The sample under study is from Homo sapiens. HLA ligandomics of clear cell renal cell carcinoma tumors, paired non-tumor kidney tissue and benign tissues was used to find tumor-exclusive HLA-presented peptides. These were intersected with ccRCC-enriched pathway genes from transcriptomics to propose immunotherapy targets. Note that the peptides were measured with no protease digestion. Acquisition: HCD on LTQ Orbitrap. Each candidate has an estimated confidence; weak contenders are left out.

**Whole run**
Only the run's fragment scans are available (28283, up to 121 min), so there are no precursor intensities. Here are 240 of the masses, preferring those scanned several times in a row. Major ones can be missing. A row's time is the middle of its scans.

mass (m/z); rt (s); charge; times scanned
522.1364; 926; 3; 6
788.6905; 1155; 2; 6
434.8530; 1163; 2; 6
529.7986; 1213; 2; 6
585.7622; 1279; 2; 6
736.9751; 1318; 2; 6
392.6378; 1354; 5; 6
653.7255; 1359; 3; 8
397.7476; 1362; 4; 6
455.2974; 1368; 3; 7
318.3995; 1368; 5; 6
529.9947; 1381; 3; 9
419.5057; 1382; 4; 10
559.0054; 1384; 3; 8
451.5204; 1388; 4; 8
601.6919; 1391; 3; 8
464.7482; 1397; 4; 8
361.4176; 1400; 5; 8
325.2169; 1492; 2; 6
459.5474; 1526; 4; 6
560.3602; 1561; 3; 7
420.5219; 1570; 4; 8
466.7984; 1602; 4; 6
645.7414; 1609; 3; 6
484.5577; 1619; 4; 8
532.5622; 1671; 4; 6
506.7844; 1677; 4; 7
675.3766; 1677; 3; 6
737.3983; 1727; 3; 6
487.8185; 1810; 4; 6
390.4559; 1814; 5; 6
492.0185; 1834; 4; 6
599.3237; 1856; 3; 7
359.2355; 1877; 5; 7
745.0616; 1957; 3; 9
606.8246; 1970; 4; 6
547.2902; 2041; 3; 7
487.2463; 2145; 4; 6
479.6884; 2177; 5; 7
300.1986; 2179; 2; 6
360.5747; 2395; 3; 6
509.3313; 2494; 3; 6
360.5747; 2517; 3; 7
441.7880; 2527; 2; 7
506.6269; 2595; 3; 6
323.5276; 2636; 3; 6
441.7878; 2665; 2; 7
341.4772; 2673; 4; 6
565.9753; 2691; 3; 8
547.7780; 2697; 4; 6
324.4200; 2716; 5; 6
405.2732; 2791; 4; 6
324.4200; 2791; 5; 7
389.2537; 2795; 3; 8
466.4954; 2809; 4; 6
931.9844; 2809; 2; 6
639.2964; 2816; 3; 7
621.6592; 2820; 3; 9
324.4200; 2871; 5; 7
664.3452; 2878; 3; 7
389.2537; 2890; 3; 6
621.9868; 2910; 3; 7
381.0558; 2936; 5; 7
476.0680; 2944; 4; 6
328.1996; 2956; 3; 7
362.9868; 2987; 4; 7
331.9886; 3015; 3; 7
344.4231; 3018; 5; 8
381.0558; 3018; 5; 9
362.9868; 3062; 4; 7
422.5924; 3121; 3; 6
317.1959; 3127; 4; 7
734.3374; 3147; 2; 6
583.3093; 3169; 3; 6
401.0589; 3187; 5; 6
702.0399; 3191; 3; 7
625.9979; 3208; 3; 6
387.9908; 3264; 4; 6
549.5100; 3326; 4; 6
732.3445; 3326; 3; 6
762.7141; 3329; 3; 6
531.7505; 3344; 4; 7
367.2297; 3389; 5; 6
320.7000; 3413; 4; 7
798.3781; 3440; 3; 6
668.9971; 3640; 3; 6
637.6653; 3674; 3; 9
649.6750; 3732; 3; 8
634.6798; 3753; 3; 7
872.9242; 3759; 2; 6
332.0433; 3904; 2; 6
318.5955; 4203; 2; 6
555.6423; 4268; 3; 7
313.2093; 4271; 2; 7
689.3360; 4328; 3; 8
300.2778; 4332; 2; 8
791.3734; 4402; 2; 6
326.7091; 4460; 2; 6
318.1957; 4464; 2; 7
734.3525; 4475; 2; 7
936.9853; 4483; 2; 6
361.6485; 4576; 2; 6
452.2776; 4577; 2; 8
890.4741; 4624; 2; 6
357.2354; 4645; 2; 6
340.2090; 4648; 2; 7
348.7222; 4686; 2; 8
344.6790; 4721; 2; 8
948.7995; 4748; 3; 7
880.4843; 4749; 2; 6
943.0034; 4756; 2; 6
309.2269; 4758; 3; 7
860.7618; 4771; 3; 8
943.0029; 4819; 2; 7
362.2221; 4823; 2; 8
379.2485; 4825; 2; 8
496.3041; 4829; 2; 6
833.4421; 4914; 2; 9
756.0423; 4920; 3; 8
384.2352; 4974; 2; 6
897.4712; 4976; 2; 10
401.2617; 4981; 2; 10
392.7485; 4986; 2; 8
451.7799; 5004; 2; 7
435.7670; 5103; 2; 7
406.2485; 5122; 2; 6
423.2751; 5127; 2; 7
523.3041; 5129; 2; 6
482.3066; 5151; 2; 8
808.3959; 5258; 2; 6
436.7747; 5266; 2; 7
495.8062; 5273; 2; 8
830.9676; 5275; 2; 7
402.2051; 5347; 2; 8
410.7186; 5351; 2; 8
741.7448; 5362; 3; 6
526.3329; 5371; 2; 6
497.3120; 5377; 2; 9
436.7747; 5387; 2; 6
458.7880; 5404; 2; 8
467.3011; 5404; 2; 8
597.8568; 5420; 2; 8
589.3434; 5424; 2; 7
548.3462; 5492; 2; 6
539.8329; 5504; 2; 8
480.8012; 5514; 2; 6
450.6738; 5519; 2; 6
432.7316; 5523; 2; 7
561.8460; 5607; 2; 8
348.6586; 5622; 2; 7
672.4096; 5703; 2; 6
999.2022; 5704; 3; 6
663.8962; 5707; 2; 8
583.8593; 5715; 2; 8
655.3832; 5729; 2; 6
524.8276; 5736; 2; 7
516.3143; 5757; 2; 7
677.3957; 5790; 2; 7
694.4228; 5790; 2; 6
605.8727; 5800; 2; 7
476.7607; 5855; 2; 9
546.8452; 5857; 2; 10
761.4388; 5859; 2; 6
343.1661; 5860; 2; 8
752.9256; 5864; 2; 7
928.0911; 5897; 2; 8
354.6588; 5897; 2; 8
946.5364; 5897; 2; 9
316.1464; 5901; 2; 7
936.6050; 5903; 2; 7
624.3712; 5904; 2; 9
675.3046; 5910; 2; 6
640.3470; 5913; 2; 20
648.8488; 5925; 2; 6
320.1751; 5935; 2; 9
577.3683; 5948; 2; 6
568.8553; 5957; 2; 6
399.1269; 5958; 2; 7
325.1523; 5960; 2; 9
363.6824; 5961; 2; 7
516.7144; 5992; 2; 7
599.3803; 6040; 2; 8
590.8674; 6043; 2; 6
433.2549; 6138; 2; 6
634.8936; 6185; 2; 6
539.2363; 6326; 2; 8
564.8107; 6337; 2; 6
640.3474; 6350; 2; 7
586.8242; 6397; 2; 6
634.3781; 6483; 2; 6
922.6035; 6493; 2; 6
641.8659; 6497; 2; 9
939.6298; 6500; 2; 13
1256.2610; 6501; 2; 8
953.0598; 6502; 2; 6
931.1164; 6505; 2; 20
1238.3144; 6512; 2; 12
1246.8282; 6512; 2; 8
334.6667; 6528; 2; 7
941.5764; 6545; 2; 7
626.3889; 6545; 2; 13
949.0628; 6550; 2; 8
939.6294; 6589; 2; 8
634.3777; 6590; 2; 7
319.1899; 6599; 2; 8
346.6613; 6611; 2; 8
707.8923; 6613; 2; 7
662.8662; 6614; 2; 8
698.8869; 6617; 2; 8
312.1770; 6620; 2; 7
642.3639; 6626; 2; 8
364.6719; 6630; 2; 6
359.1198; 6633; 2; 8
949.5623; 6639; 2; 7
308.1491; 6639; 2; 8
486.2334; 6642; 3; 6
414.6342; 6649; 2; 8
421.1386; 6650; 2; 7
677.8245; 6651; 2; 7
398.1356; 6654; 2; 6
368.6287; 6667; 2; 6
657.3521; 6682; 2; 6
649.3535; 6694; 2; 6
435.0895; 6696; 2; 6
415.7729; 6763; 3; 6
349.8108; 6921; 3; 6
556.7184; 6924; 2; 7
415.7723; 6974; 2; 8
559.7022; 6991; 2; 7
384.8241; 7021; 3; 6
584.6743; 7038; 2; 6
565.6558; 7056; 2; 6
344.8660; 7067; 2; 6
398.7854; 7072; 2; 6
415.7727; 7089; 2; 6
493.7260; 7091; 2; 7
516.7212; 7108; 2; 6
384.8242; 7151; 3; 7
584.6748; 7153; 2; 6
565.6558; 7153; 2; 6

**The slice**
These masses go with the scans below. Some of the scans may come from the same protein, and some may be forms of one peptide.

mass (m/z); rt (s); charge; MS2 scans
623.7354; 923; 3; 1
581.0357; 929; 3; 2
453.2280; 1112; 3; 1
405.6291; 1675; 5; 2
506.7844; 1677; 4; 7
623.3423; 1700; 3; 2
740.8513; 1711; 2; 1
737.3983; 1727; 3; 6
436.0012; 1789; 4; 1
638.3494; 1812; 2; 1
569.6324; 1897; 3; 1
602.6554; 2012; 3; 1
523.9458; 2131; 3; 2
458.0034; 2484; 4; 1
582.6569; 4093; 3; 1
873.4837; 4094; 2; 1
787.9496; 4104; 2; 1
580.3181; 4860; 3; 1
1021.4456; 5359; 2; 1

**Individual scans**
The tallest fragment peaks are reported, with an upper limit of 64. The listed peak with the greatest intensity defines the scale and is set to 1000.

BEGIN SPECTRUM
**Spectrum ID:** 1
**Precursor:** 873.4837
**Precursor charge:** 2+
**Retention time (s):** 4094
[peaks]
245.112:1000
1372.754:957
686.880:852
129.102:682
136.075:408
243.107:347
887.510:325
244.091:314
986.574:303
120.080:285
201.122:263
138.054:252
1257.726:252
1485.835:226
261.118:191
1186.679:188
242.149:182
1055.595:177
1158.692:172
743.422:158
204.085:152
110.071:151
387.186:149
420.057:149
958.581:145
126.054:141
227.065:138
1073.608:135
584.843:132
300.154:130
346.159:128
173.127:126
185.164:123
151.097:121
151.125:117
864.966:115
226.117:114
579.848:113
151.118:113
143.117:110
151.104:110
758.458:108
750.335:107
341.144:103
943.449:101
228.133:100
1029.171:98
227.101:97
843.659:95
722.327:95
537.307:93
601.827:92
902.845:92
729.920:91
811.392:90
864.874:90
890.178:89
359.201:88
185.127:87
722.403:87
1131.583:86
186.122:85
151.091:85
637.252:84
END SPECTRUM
Fragment matches:
mz,ion
1372.75,b13
686.88,b13 2+
243.11,y2-H2O
887.51,b8
244.09,y2-NH3
986.57,b9
120.08,immonium F
1257.73,b12
1485.84,b14
261.12,y2
1186.68,b11
1055.60,b10-H2O
1158.69,a11
743.42,b14 2+
387.19,internal SLAD
958.58,a9
1073.61,b10
584.84,b11-H2O 2+
300.15,internal LAD
864.97,precursor-NH3 2+
143.12,a2
758.46,b7
537.31,b10 2+
Suggested sequence: GLKGRVFEVSLADLQN, probability 99%
Source protein: Small ribosomal subunit protein eS1 (RPS3A, P61247)

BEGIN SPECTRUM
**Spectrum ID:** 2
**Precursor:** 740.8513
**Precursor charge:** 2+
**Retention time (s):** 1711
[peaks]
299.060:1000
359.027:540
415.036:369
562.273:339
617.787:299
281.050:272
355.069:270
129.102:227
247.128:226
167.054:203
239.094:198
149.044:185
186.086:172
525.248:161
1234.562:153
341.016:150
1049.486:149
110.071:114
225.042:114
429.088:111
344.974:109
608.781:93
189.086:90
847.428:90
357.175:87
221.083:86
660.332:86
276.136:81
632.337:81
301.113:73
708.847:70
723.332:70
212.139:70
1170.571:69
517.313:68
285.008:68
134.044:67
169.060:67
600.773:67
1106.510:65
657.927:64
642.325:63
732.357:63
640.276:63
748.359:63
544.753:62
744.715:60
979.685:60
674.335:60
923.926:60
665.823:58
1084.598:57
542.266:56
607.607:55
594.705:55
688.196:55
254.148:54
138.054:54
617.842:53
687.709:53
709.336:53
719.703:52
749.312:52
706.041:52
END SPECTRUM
Fragment matches:
mz,ion
617.79,b11 2+
247.13,y2
525.25,b9 2+
1234.56,b11
1049.49,b9
608.78,b11-H2O 2+
847.43,b7
357.18,y3-H2O
276.14,b2
632.34,b5
301.11,internal DGQ
708.85,precursor-CH4SO 2+
212.14,b2-CH4SO
1170.57,b11-CH4SO
517.31,b4
134.04,y1
1106.51,b10
544.75,b10-H2O 2+
674.34,b12 2+
Suggested sequence: M(+15.99)KKLDTNSDGQLD, probability 99%
Source protein: Protein S100-A11 (S100A11, P31949)

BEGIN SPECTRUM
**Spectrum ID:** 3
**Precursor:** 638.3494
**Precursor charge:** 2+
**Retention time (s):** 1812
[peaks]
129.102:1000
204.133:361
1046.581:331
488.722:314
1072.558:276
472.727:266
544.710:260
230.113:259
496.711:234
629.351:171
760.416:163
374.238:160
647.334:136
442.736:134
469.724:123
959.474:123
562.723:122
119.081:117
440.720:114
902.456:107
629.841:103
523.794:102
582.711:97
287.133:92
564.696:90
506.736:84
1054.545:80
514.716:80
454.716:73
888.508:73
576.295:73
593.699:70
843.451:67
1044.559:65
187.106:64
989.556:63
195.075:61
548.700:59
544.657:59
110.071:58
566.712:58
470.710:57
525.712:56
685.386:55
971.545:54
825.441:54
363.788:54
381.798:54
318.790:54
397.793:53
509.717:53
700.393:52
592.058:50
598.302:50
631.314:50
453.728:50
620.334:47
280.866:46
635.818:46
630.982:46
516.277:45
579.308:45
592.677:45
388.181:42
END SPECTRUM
Fragment matches:
mz,ion
204.13,y2
1046.58,y11
1072.56,b11
230.11,b2
760.42,y8
374.24,y4
647.33,y7
959.47,b10
902.46,b9
523.79,y11 2+
287.13,b3
1054.55,b11-H2O
888.51,y9
576.30,y6
1044.56,a11
187.11,y2-NH3
989.56,y10
971.55,y10-H2O
700.39,b7
516.28,b5
579.31,y12-NH3 2+
388.18,b4
Suggested sequence: TQGTKIASDGLKG, probability 99%
Source protein: Small ribosomal subunit protein eS1 (RPS3A, P61247)

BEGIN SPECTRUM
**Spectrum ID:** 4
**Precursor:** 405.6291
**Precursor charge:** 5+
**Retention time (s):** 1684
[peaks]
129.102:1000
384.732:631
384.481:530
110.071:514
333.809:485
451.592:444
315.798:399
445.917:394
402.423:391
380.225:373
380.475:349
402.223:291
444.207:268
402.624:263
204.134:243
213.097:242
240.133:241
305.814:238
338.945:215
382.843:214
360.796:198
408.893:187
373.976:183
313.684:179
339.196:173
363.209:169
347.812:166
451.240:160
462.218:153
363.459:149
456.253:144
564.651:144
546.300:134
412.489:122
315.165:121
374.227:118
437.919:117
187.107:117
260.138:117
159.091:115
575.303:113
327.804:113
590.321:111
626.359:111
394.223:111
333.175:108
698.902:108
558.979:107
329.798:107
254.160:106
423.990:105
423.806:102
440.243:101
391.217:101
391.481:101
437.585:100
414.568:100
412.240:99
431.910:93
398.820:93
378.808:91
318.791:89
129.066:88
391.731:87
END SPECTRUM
Fragment matches:
mz,ion
451.59,b10 3+
402.42,precursor-NH3 5+ isotope
402.22,precursor-NH3 5+
444.21,y4-H2O
402.62,precursor-NH3 5+ 2nd isotope
204.13,y2
408.89,b9 3+
462.22,y4
564.65,b13 3+
315.17,y3-H2O
187.11,y2-NH3
575.30,y5
333.18,y3
254.16,b2
Suggested sequence: RPPRERRFEKPLEEKG, probability 90%
Source protein: SERPINE1 mRNA-binding protein 1 (SERBP1, Q8NC51)

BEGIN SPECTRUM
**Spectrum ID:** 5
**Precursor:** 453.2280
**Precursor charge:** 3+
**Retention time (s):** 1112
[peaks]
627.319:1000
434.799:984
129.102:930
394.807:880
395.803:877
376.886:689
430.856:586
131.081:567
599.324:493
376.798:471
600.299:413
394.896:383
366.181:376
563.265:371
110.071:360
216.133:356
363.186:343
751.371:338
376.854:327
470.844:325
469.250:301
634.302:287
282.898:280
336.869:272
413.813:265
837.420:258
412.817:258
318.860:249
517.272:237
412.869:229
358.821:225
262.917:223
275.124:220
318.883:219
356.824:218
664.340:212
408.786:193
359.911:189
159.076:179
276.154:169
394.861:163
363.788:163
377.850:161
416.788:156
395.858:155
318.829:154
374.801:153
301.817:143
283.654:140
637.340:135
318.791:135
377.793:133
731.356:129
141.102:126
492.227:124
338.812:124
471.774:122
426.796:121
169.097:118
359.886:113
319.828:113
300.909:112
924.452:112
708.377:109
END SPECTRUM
Fragment matches:
mz,ion
627.32,b7
131.08,a2
599.32,a7
600.30,y12 2+
366.18,y7 2+
563.27,y5
363.19,y3
469.25,internal PRSGA
634.30,y6
159.08,b2
276.15,y2
731.36,y7
492.23,y4
Suggested sequence: SAPRSGAPAAESKE, probability 99%
Source protein: 14 kDa phosphohistidine phosphatase (PHPT1, Q9NRX4)

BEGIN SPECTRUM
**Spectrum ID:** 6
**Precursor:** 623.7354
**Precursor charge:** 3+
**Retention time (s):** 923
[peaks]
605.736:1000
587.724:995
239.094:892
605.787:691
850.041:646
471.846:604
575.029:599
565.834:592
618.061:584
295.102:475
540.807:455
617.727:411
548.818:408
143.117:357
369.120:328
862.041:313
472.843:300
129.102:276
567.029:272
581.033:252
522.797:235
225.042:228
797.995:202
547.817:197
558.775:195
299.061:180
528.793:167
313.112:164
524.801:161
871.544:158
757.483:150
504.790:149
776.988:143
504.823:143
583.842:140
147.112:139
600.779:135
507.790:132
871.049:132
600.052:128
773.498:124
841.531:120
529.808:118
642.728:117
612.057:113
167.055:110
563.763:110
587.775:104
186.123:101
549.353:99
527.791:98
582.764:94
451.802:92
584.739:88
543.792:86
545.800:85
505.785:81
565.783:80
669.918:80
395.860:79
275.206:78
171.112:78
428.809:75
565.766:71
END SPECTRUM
Fragment matches:
mz,ion
850.04,y16 2+
618.06,precursor-NH3 3+
617.73,precursor-H2O 3+
143.12,a2
862.04,b17 2+
129.10,y1-H2O
567.03,y16 3+
798.00,b16 2+
757.48,y14 2+
147.11,y1
600.05,y17 3+
773.50,y8
841.53,y16-NH3 2+
669.92,b13 2+
275.21,y2
171.11,b2
Suggested sequence: AVGKNKRLTKGGKKGAKK, probability 90%
Source protein: Small ribosomal subunit protein eS1 (RPS3A, P61247)

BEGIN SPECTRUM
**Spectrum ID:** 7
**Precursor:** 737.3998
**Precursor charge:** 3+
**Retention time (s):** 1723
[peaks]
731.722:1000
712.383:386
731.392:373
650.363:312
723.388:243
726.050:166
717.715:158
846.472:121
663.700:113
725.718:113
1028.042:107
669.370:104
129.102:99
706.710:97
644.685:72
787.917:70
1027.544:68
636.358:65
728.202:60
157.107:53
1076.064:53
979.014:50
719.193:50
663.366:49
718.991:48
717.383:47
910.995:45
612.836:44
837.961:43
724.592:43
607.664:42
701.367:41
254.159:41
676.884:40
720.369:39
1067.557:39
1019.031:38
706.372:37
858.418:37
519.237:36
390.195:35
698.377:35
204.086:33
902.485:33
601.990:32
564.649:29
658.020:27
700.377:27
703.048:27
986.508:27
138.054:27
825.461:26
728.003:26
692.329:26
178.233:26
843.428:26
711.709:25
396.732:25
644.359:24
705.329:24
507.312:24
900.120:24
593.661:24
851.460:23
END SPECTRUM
Against scan 4, the neutral mass is about 186.07 Da heavier. Shared peaks include scan 4's b2. Shifted by that mass: that scan's y2 to 390.20 (y4 here), y3 to 519.24 (y5 here).
Fragment matches:
mz,ion
731.72,precursor-NH3 3+
731.39,precursor-H2O 3+
846.47,b13 2+
1028.04,y17 2+ isotope
787.92,y13 2+
1027.54,y17 2+
636.36,b5
979.01,y16 2+
911.00,b14 2+
612.84,b9 2+
837.96,b13-NH3 2+
254.16,b2
676.88,b10 2+
1019.03,y17-NH3 2+
858.42,y8
519.24,y5
390.20,y4
902.49,b14-NH3 2+
986.51,y9
843.43,y14-H2O 2+
396.73,b6 2+
507.31,b4
Suggested sequence: RPPRERRFEKPLEEKGEG, probability 99%
Source protein: SERPINE1 mRNA-binding protein 1 (SERBP1, Q8NC51)

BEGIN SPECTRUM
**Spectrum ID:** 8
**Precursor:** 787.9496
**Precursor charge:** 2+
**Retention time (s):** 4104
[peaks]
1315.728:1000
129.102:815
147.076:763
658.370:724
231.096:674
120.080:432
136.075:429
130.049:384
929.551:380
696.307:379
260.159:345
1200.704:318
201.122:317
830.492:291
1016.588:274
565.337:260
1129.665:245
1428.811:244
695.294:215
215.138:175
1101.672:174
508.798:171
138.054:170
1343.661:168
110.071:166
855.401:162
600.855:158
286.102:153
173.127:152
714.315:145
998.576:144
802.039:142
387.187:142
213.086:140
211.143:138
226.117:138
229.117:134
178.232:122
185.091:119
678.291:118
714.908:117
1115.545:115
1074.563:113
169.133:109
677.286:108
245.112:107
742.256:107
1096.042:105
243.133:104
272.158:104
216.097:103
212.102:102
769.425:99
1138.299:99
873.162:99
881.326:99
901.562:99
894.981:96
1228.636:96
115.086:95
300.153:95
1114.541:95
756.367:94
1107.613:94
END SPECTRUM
Fragment matches:
mz,ion
1315.73,b12
147.08,y1
658.37,b12 2+
120.08,immonium F
130.05,y1-NH3
929.55,b8
260.16,y2
1200.70,b11
201.12,internal SL
830.49,b7
1016.59,b9
565.34,b10 2+
1129.67,b10
1428.81,b13
1101.67,a10
508.80,b9 2+
600.86,b11 2+
173.13,internal SL-CO
998.58,b9-H2O
387.19,internal SLAD
229.12,internal EV
714.91,b13 2+
243.13,y2-NH3
272.16,internal SLA
901.56,a8
300.15,internal LAD
Suggested sequence: LKGRVFEVSLADLQ, probability 98%
Source protein: Small ribosomal subunit protein eS1 (RPS3A, P61247)

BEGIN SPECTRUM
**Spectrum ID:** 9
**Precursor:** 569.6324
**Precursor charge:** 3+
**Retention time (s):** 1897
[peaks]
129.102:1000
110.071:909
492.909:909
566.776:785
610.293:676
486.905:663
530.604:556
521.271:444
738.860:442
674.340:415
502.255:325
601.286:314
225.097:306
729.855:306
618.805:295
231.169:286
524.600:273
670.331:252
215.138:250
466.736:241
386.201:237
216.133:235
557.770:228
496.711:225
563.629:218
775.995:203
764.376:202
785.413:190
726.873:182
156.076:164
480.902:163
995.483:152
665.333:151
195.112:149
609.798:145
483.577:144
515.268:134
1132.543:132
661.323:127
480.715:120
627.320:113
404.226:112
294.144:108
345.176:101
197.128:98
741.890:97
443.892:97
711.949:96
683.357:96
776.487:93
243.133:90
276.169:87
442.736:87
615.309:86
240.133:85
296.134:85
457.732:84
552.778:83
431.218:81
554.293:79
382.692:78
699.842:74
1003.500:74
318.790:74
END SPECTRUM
Fragment matches:
mz,ion
110.07,immonium H
566.78,b12 2+
610.29,b13 2+
738.86,b15 2+
674.34,b14 2+
502.26,b11 2+
601.29,b13-H2O 2+
225.10,b2
729.86,b15-H2O 2+
231.17,y2
215.14,internal EI-CO
466.74,b10 2+
216.13,internal SK
557.77,b12-H2O 2+
563.63,precursor-H2O 3+
764.38,b8
785.41,y16 2+
665.33,b14-H2O 2+
1132.54,b12
345.18,internal ESK
741.89,y15 2+
243.13,internal EI
240.13,internal APA
296.13,b3
457.73,b10-H2O 2+
431.22,b9 2+
382.69,b8 2+
1003.50,b11
Suggested sequence: HSAPRSGAPAAESKEIV, probability 99%
Source protein: 14 kDa phosphohistidine phosphatase (PHPT1, Q9NRX4)

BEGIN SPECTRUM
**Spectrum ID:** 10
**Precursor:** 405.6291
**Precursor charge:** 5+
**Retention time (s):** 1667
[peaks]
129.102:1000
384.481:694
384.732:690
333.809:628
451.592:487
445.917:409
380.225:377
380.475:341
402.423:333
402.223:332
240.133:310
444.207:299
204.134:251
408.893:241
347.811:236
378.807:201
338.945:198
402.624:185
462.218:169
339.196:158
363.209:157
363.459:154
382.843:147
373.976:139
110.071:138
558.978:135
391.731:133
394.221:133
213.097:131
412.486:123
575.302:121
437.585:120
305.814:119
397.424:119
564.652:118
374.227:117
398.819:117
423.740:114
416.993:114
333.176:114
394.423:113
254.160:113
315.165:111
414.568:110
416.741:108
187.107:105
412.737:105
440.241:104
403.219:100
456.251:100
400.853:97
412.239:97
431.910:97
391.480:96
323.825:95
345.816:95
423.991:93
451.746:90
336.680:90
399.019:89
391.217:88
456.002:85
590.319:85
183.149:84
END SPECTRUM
Same precursor as scan 4 and at about the same time. Shared peaks include that scan's b2, b9 3+, b10 3+, b13 3+, y2, y3, y4 and y5.
Fragment matches:
mz,ion
451.59,b10 3+
402.42,precursor-NH3 5+ isotope
402.22,precursor-NH3 5+
444.21,y4-H2O
204.13,y2
408.89,b9 3+
402.62,precursor-NH3 5+ 2nd isotope
462.22,y4
575.30,y5
564.65,b13 3+
333.18,y3
254.16,b2
315.17,y3-H2O
187.11,y2-NH3
336.68,y6 2+
Suggested sequence: RPPRERRFEKPLEEKG, probability 90%
Source protein: SERPINE1 mRNA-binding protein 1 (SERBP1, Q8NC51)

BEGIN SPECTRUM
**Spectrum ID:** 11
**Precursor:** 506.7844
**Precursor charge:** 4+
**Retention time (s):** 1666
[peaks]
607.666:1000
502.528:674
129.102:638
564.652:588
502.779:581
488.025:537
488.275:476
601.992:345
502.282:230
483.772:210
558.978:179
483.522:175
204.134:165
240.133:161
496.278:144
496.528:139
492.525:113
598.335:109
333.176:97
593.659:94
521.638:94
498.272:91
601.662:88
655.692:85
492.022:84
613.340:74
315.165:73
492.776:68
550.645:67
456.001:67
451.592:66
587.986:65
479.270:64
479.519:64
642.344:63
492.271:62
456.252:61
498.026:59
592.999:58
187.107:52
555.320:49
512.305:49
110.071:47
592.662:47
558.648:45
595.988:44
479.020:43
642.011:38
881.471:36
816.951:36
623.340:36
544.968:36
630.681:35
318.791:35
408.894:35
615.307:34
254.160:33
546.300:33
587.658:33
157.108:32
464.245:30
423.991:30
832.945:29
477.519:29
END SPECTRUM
Same neutral mass as scan 4, at another charge and at about the same time. The peaks in common include that scan's b2, b9 3+, b10 3+, b13 3+, y2 and y3.
Fragment matches:
mz,ion
607.67,b14 3+
502.53,precursor-NH3 4+
564.65,b13 3+
502.78,precursor-NH3 4+ isotope
502.28,precursor-H2O 4+
204.13,y2
333.18,y3
521.64,b12 3+
315.17,y3-H2O
451.59,b10 3+
187.11,y2-NH3
623.34,y15 3+
408.89,b9 3+
254.16,b2
Suggested sequence: RPPRERRFEKPLEEKG, probability 99%
Source protein: SERPINE1 mRNA-binding protein 1 (SERBP1, Q8NC51)

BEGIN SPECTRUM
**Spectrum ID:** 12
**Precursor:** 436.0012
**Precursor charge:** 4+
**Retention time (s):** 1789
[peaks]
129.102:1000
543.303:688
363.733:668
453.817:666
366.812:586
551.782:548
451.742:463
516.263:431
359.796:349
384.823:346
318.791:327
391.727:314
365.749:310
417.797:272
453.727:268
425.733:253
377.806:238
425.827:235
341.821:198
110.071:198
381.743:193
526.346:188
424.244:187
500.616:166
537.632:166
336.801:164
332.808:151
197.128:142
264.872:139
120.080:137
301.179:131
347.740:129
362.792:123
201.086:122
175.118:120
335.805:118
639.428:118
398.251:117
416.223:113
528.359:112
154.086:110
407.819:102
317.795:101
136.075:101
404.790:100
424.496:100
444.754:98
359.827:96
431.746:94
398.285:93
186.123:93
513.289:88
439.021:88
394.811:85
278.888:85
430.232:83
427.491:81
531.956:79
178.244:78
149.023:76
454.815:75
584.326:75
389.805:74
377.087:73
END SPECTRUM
Fragment matches:
mz,ion
543.30,y14 3+
551.78,y10 2+
451.74,y8 2+
516.26,y9 2+
526.35,internal QRLK
500.62,y13 3+
301.18,y5 2+
175.12,y1
639.43,b5
398.25,b3
416.22,y7 2+
431.75,precursor-NH3 4+
398.29,internal RLK
513.29,y4-NH3
584.33,y5-NH3
Suggested sequence: LQRLKAEATEAARQR, probability 99%
Source protein: Plectin (PLEC, Q15149)

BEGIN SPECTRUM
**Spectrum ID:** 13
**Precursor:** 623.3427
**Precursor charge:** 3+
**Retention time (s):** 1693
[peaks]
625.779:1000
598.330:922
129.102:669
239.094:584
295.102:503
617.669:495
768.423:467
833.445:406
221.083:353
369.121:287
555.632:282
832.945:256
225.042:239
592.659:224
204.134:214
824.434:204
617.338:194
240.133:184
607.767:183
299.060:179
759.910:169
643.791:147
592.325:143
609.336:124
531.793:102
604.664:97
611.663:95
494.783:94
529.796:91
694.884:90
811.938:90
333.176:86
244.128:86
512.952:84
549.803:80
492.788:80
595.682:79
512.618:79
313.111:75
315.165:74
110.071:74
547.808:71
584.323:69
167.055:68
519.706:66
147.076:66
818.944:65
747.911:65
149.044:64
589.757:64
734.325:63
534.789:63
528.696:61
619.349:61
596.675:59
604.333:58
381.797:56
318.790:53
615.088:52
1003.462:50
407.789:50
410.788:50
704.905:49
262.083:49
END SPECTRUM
Fragment matches:
mz,ion
617.67,precursor-NH3 3+
768.42,b12 2+
833.45,b13 2+ isotope
832.95,b13 2+
204.13,y2
824.43,b13-NH3 2+
617.34,precursor-H2O 3+
759.91,b12-NH3 2+
694.88,y11 2+
333.18,y3
315.17,y3-H2O
534.79,b8 2+
Suggested sequence: PPRERRFEKPLEEKG, probability 90%
Source protein: SERPINE1 mRNA-binding protein 1 (SERBP1, Q8NC51)

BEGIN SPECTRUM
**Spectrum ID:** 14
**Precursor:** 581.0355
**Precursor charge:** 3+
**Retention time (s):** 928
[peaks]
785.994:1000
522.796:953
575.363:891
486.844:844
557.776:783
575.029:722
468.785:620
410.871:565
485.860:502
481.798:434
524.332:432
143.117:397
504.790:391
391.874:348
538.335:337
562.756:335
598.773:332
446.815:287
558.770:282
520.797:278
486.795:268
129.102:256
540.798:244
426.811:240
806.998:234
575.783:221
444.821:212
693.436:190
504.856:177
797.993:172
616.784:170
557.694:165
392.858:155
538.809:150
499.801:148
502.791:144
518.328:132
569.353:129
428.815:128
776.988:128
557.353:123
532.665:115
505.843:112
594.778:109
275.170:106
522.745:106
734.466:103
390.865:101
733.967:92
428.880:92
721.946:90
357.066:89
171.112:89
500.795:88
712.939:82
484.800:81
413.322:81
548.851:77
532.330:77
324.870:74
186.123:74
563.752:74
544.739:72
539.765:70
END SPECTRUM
Relative to scan 6, this peptide measures about 128.10 Da lighter. Recurring here: that scan's b2 and b16 2+. Shifted by that mass, divided by the ion's charge: scan 6's y14 2+ to 693.44 (y13 2+ here), y16 2+ to 785.99 (y15 2+ here), y16 3+ to 524.33 (y15 3+ here), y17 3+ to 557.35 (y16 3+ here).
Fragment matches:
mz,ion
785.99,y15 2+
575.36,precursor-NH3 3+
575.03,precursor-H2O 3+
524.33,y15 3+
143.12,a2
129.10,y1-H2O
693.44,y13 2+
797.99,b16 2+
776.99,y15-H2O 2+
557.35,y16 3+
275.17,y3
734.47,b14 2+ isotope
733.97,b14 2+
171.11,b2
484.80,b9 2+
548.85,b10 2+
Suggested sequence: AVGKNKRLTKGGKKGAK, probability 90%
Source protein: Small ribosomal subunit protein eS1 (RPS3A, P61247)

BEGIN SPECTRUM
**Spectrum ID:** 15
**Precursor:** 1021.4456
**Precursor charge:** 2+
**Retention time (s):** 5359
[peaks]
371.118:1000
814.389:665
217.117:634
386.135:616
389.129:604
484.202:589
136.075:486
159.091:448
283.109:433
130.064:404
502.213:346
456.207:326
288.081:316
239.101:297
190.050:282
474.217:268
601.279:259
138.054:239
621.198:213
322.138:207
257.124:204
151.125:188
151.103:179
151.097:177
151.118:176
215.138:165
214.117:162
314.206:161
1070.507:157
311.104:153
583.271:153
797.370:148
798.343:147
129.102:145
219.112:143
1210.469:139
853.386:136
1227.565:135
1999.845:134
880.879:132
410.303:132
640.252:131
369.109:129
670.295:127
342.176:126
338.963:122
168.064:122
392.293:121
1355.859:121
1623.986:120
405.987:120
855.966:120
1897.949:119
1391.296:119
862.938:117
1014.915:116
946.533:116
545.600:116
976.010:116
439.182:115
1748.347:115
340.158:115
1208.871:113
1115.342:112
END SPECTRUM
Fragment matches:
mz,ion
371.12,b4-H2O
814.39,b8
386.14,y3
389.13,b4
484.20,b5-H2O
136.08,immonium Y
159.09,immonium W
283.11,internal M(+15.99)Y-CO
502.21,b5
288.08,b3
239.10,y2
474.22,a5
601.28,b6
322.14,y3-CH4SO
257.12,internal QQ
215.14,internal TI
214.12,internal VN
314.21,internal TIV
1070.51,b10
311.10,internal M(+15.99)Y
583.27,b6-H2O
797.37,b8-NH3
1210.47,y10-H2O
342.18,internal NVQ
Suggested sequence: DGDTIVNVQQIDDGWM(+15.99)YG, probability 90%
Source protein: LIM and SH3 domain protein 1 (LASP1, Q14847)

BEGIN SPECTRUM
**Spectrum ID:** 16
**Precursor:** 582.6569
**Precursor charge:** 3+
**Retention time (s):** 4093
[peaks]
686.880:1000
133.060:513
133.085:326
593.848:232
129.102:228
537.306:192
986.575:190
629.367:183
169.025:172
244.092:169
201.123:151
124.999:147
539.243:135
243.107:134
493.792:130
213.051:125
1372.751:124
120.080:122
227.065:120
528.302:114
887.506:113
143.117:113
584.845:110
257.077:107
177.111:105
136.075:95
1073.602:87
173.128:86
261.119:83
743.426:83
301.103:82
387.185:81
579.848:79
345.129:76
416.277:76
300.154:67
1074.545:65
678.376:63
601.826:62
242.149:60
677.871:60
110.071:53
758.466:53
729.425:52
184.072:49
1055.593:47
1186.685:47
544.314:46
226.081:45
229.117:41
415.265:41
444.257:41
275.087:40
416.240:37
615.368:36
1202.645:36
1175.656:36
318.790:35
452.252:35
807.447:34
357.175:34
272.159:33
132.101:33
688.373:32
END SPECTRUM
The same neutral mass as scan 1, at another charge and at about the same time. Recurring here: scan 1's b9, b10, b10 2+, b11, b13, b13 2+, b14 2+ and y2.
Fragment matches:
mz,ion
686.88,b13 2+
133.06,y1
593.85,b11 2+
537.31,b10 2+
986.58,b9
629.37,b12 2+
244.09,y2-NH3
201.12,internal SL
243.11,y2-H2O
493.79,b9 2+
1372.75,b13
120.08,immonium F
528.30,b10-H2O 2+
887.51,b8
143.12,a2
584.85,b11-H2O 2+
1073.60,b10
173.13,internal SL-CO
261.12,y2
743.43,b14 2+
387.19,internal SLAD
300.15,internal LAD
678.38,b13-H2O 2+ isotope
242.15,internal LQ
677.87,b13-H2O 2+
758.47,b7
1055.59,b10-H2O
1186.69,b11
229.12,internal EV
444.26,b8 2+
807.45,b15 2+
357.18,y3-NH3
272.16,internal SLA
Suggested sequence: GLKGRVFEVSLADLQN, probability 99%
Source protein: Small ribosomal subunit protein eS1 (RPS3A, P61247)

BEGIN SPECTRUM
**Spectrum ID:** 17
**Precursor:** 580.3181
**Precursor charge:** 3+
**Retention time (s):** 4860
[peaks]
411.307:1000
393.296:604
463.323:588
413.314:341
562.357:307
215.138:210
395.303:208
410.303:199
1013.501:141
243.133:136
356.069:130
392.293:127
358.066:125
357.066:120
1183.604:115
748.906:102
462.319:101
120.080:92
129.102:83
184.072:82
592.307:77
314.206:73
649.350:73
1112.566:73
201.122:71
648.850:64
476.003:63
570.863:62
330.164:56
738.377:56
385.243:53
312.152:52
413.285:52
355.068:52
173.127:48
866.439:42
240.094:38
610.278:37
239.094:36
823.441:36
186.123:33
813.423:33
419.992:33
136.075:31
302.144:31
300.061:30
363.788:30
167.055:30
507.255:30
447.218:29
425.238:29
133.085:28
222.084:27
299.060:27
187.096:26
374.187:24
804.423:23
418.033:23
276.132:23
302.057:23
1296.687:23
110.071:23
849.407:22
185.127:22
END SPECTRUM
Fragment matches:
mz,ion
215.14,a2
1013.50,y9
243.13,b2
1183.60,y11
748.91,y14 2+
120.08,immonium F
592.31,y11 2+
314.21,internal SLI
649.35,y12 2+ isotope
1112.57,y10
648.85,y12 2+
330.16,b3
738.38,y7
385.24,internal SLIA
312.15,b3-H2O
866.44,y8
610.28,y6
823.44,b15-H2O 2+
813.42,y15 2+
136.08,immonium Y
507.26,y9 2+
447.22,y5
425.24,b4-H2O
804.42,y15-H2O 2+
1296.69,y12
849.41,y8-NH3
Suggested sequence: IESLIAVFQKYAGKDG, probability 99%
Source protein: Protein S100-A11 (S100A11, P31949)

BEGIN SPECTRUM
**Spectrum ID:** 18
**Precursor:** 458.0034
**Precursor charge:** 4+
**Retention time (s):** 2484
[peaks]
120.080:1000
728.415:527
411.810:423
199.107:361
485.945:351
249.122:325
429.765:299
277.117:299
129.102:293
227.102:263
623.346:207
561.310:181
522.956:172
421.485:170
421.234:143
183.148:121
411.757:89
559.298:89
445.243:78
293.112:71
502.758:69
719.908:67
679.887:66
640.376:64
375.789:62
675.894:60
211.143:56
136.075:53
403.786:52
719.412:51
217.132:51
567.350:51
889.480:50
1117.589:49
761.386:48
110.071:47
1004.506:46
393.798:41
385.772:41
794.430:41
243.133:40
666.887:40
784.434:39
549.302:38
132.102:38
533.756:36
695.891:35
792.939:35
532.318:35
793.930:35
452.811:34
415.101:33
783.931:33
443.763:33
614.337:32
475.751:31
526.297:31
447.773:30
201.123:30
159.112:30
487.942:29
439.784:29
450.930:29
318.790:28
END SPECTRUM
Fragment matches:
mz,ion
120.08,immonium F
728.42,y13 2+
199.11,internal PE-CO
485.95,y13 3+
227.10,internal PE
623.35,y11 2+
561.31,y15 3+
421.49,y15 4+ isotope
421.23,y15 4+
183.15,internal PI-CO
559.30,y10 2+
445.24,y8 2+
502.76,y9 2+
719.91,y13-NH3 2+
679.89,y12 2+
211.14,internal PI
719.41,y13-H2O 2+
217.13,a2
567.35,internal PIKLD
889.48,y8
1117.59,y10
761.39,y7
1004.51,y9
784.43,y14-H2O 2+ isotope
792.94,y14 2+
532.32,y5
783.93,y14-H2O 2+
614.34,y11-H2O 2+
526.30,b9-NH3 2+
Suggested sequence: FPEPIKLDKNDRAKAS, probability 99%
Source protein: Ras-related protein Rab-7a (RAB7A, P51149)

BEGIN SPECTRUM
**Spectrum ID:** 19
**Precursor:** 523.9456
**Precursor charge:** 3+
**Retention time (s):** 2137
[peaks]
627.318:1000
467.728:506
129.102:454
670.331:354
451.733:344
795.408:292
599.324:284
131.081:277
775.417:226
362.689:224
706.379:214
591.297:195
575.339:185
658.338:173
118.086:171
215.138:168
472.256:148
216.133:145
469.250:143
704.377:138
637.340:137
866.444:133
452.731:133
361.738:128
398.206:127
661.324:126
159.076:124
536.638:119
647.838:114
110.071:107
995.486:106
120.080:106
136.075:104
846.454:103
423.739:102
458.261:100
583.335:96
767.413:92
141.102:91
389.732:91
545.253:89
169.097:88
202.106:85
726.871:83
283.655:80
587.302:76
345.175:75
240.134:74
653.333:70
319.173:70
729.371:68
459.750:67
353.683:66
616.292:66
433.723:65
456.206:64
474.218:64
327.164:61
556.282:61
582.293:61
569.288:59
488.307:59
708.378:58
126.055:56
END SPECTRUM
Relative to scan 9, the neutral mass is about 137.06 Da lighter. Moved by the same mass, divided by the ion's charge: scan 9's b3 to 159.08 (b2 here), b8 to 627.32 (b7 here), b9 2+ to 362.69 (b8 2+ here), b10 2+ to 398.21 (b9 2+ here), b11 to 866.44 (b10 here).
Fragment matches:
mz,ion
627.32,b7
670.33,b14 2+
795.41,b9
599.32,a7
131.08,a2
775.42,y7
362.69,b8 2+
706.38,y14 2+
575.34,y5
118.09,y1
472.26,y9 2+
216.13,internal SK
469.25,internal PRSGA
704.38,y6
866.44,b10
398.21,b9 2+
661.32,b14-H2O 2+
159.08,b2
995.49,b11
846.45,y8
458.26,internal SKEI
767.41,a9
141.10,internal AP-CO
169.10,internal AP
726.87,b15 2+
345.18,internal ESK
240.13,internal APA
353.68,b8-H2O 2+
433.72,b10 2+
456.21,internal PAAES
474.22,internal ESKE
327.16,internal ESK-H2O
556.28,b6
488.31,y4
Suggested sequence: SAPRSGAPAAESKEIV, probability 99%
Source protein: 14 kDa phosphohistidine phosphatase (PHPT1, Q9NRX4)

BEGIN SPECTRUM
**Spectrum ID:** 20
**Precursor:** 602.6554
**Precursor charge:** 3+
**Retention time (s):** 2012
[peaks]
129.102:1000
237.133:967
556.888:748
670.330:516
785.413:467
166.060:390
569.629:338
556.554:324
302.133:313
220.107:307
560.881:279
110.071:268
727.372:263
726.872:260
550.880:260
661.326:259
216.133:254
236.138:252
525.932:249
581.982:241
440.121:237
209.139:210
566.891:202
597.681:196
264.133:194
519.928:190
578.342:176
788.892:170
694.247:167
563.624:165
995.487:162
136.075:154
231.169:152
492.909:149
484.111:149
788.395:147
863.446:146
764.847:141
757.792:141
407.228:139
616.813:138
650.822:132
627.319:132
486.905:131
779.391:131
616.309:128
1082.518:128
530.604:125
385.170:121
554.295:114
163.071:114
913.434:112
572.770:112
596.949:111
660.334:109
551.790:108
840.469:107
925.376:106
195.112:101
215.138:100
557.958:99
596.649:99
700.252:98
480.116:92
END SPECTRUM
Compared with scan 9, this peptide measures about 99.07 Da heavier. Recurring here: scan 9's y2 and y16 2+. Moved by the same mass, divided by the ion's charge: scan 9's b8 to 863.45 (b9 here), b11 2+ to 551.79 (b12 2+ here), b12 2+ to 616.31 (b13 2+ here), b15 2+ to 788.40 (b16 2+ here).
Fragment matches:
mz,ion
237.13,b2
785.41,y16 2+
569.63,y17 3+
110.07,immonium H
209.14,a2
788.89,b16 2+ isotope
231.17,y2
788.40,b16 2+
863.45,b9
616.81,b13 2+ isotope
650.82,b14-H2O 2+
779.39,b16-H2O 2+
616.31,b13 2+
551.79,b12 2+
596.65,precursor-H2O 3+
Suggested sequence: VHSAPRSGAPAAESKEIV, probability 90%
Source protein: 14 kDa phosphohistidine phosphatase (PHPT1, Q9NRX4)

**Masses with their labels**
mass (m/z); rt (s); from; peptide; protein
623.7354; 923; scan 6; AVGKNKRLTKGGKKGAKK; RPS3A
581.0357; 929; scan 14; AVGKNKRLTKGGKKGAK; RPS3A
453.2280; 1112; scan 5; SAPRSGAPAAESKE; PHPT1
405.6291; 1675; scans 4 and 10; RPPRERRFEKPLEEKG; SERBP1
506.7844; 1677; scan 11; RPPRERRFEKPLEEKG; SERBP1
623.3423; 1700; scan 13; PPRERRFEKPLEEKG; SERBP1
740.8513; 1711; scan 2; M(+15.99)KKLDTNSDGQLD; S100A11
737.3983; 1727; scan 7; RPPRERRFEKPLEEKGEG; SERBP1
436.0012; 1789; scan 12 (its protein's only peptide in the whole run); LQRLKAEATEAARQR; PLEC (rests on one peptide)
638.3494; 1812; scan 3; TQGTKIASDGLKG; RPS3A
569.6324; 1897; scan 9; HSAPRSGAPAAESKEIV; PHPT1
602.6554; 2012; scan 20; VHSAPRSGAPAAESKEIV; PHPT1
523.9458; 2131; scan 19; SAPRSGAPAAESKEIV; PHPT1
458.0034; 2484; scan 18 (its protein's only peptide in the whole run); FPEPIKLDKNDRAKAS; RAB7A (rests on one peptide)
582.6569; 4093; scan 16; GLKGRVFEVSLADLQN; RPS3A
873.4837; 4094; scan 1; GLKGRVFEVSLADLQN; RPS3A
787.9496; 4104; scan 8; LKGRVFEVSLADLQ; RPS3A
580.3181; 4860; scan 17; IESLIAVFQKYAGKDG; S100A11
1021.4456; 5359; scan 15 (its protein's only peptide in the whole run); DGDTIVNVQQIDDGWM(+15.99)YG; LASP1 (rests on one peptide)

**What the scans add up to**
- Scans 1, 3, 6, 8, 14 and 16: 5 peptides of Small ribosomal subunit protein eS1 (RPS3A, P61247). These scans cover residues 2-19 and 52-76 of its 264 residues.
- Scans 2 and 17: 2 peptides of Protein S100-A11 (S100A11, P31949). These scans cover residues 14-29 and 64-76 of its 105 residues.
- Scans 4, 7, 10, 11 and 13: 3 peptides of SERPINE1 mRNA-binding protein 1 (SERBP1, Q8NC51). These scans cover residues 131-148 of its 408 residues.
- Scans 5, 9, 19 and 20: 4 peptides of 14 kDa phosphohistidine phosphatase (PHPT1, Q9NRX4). These scans cover residues 27-44 of its 125 residues.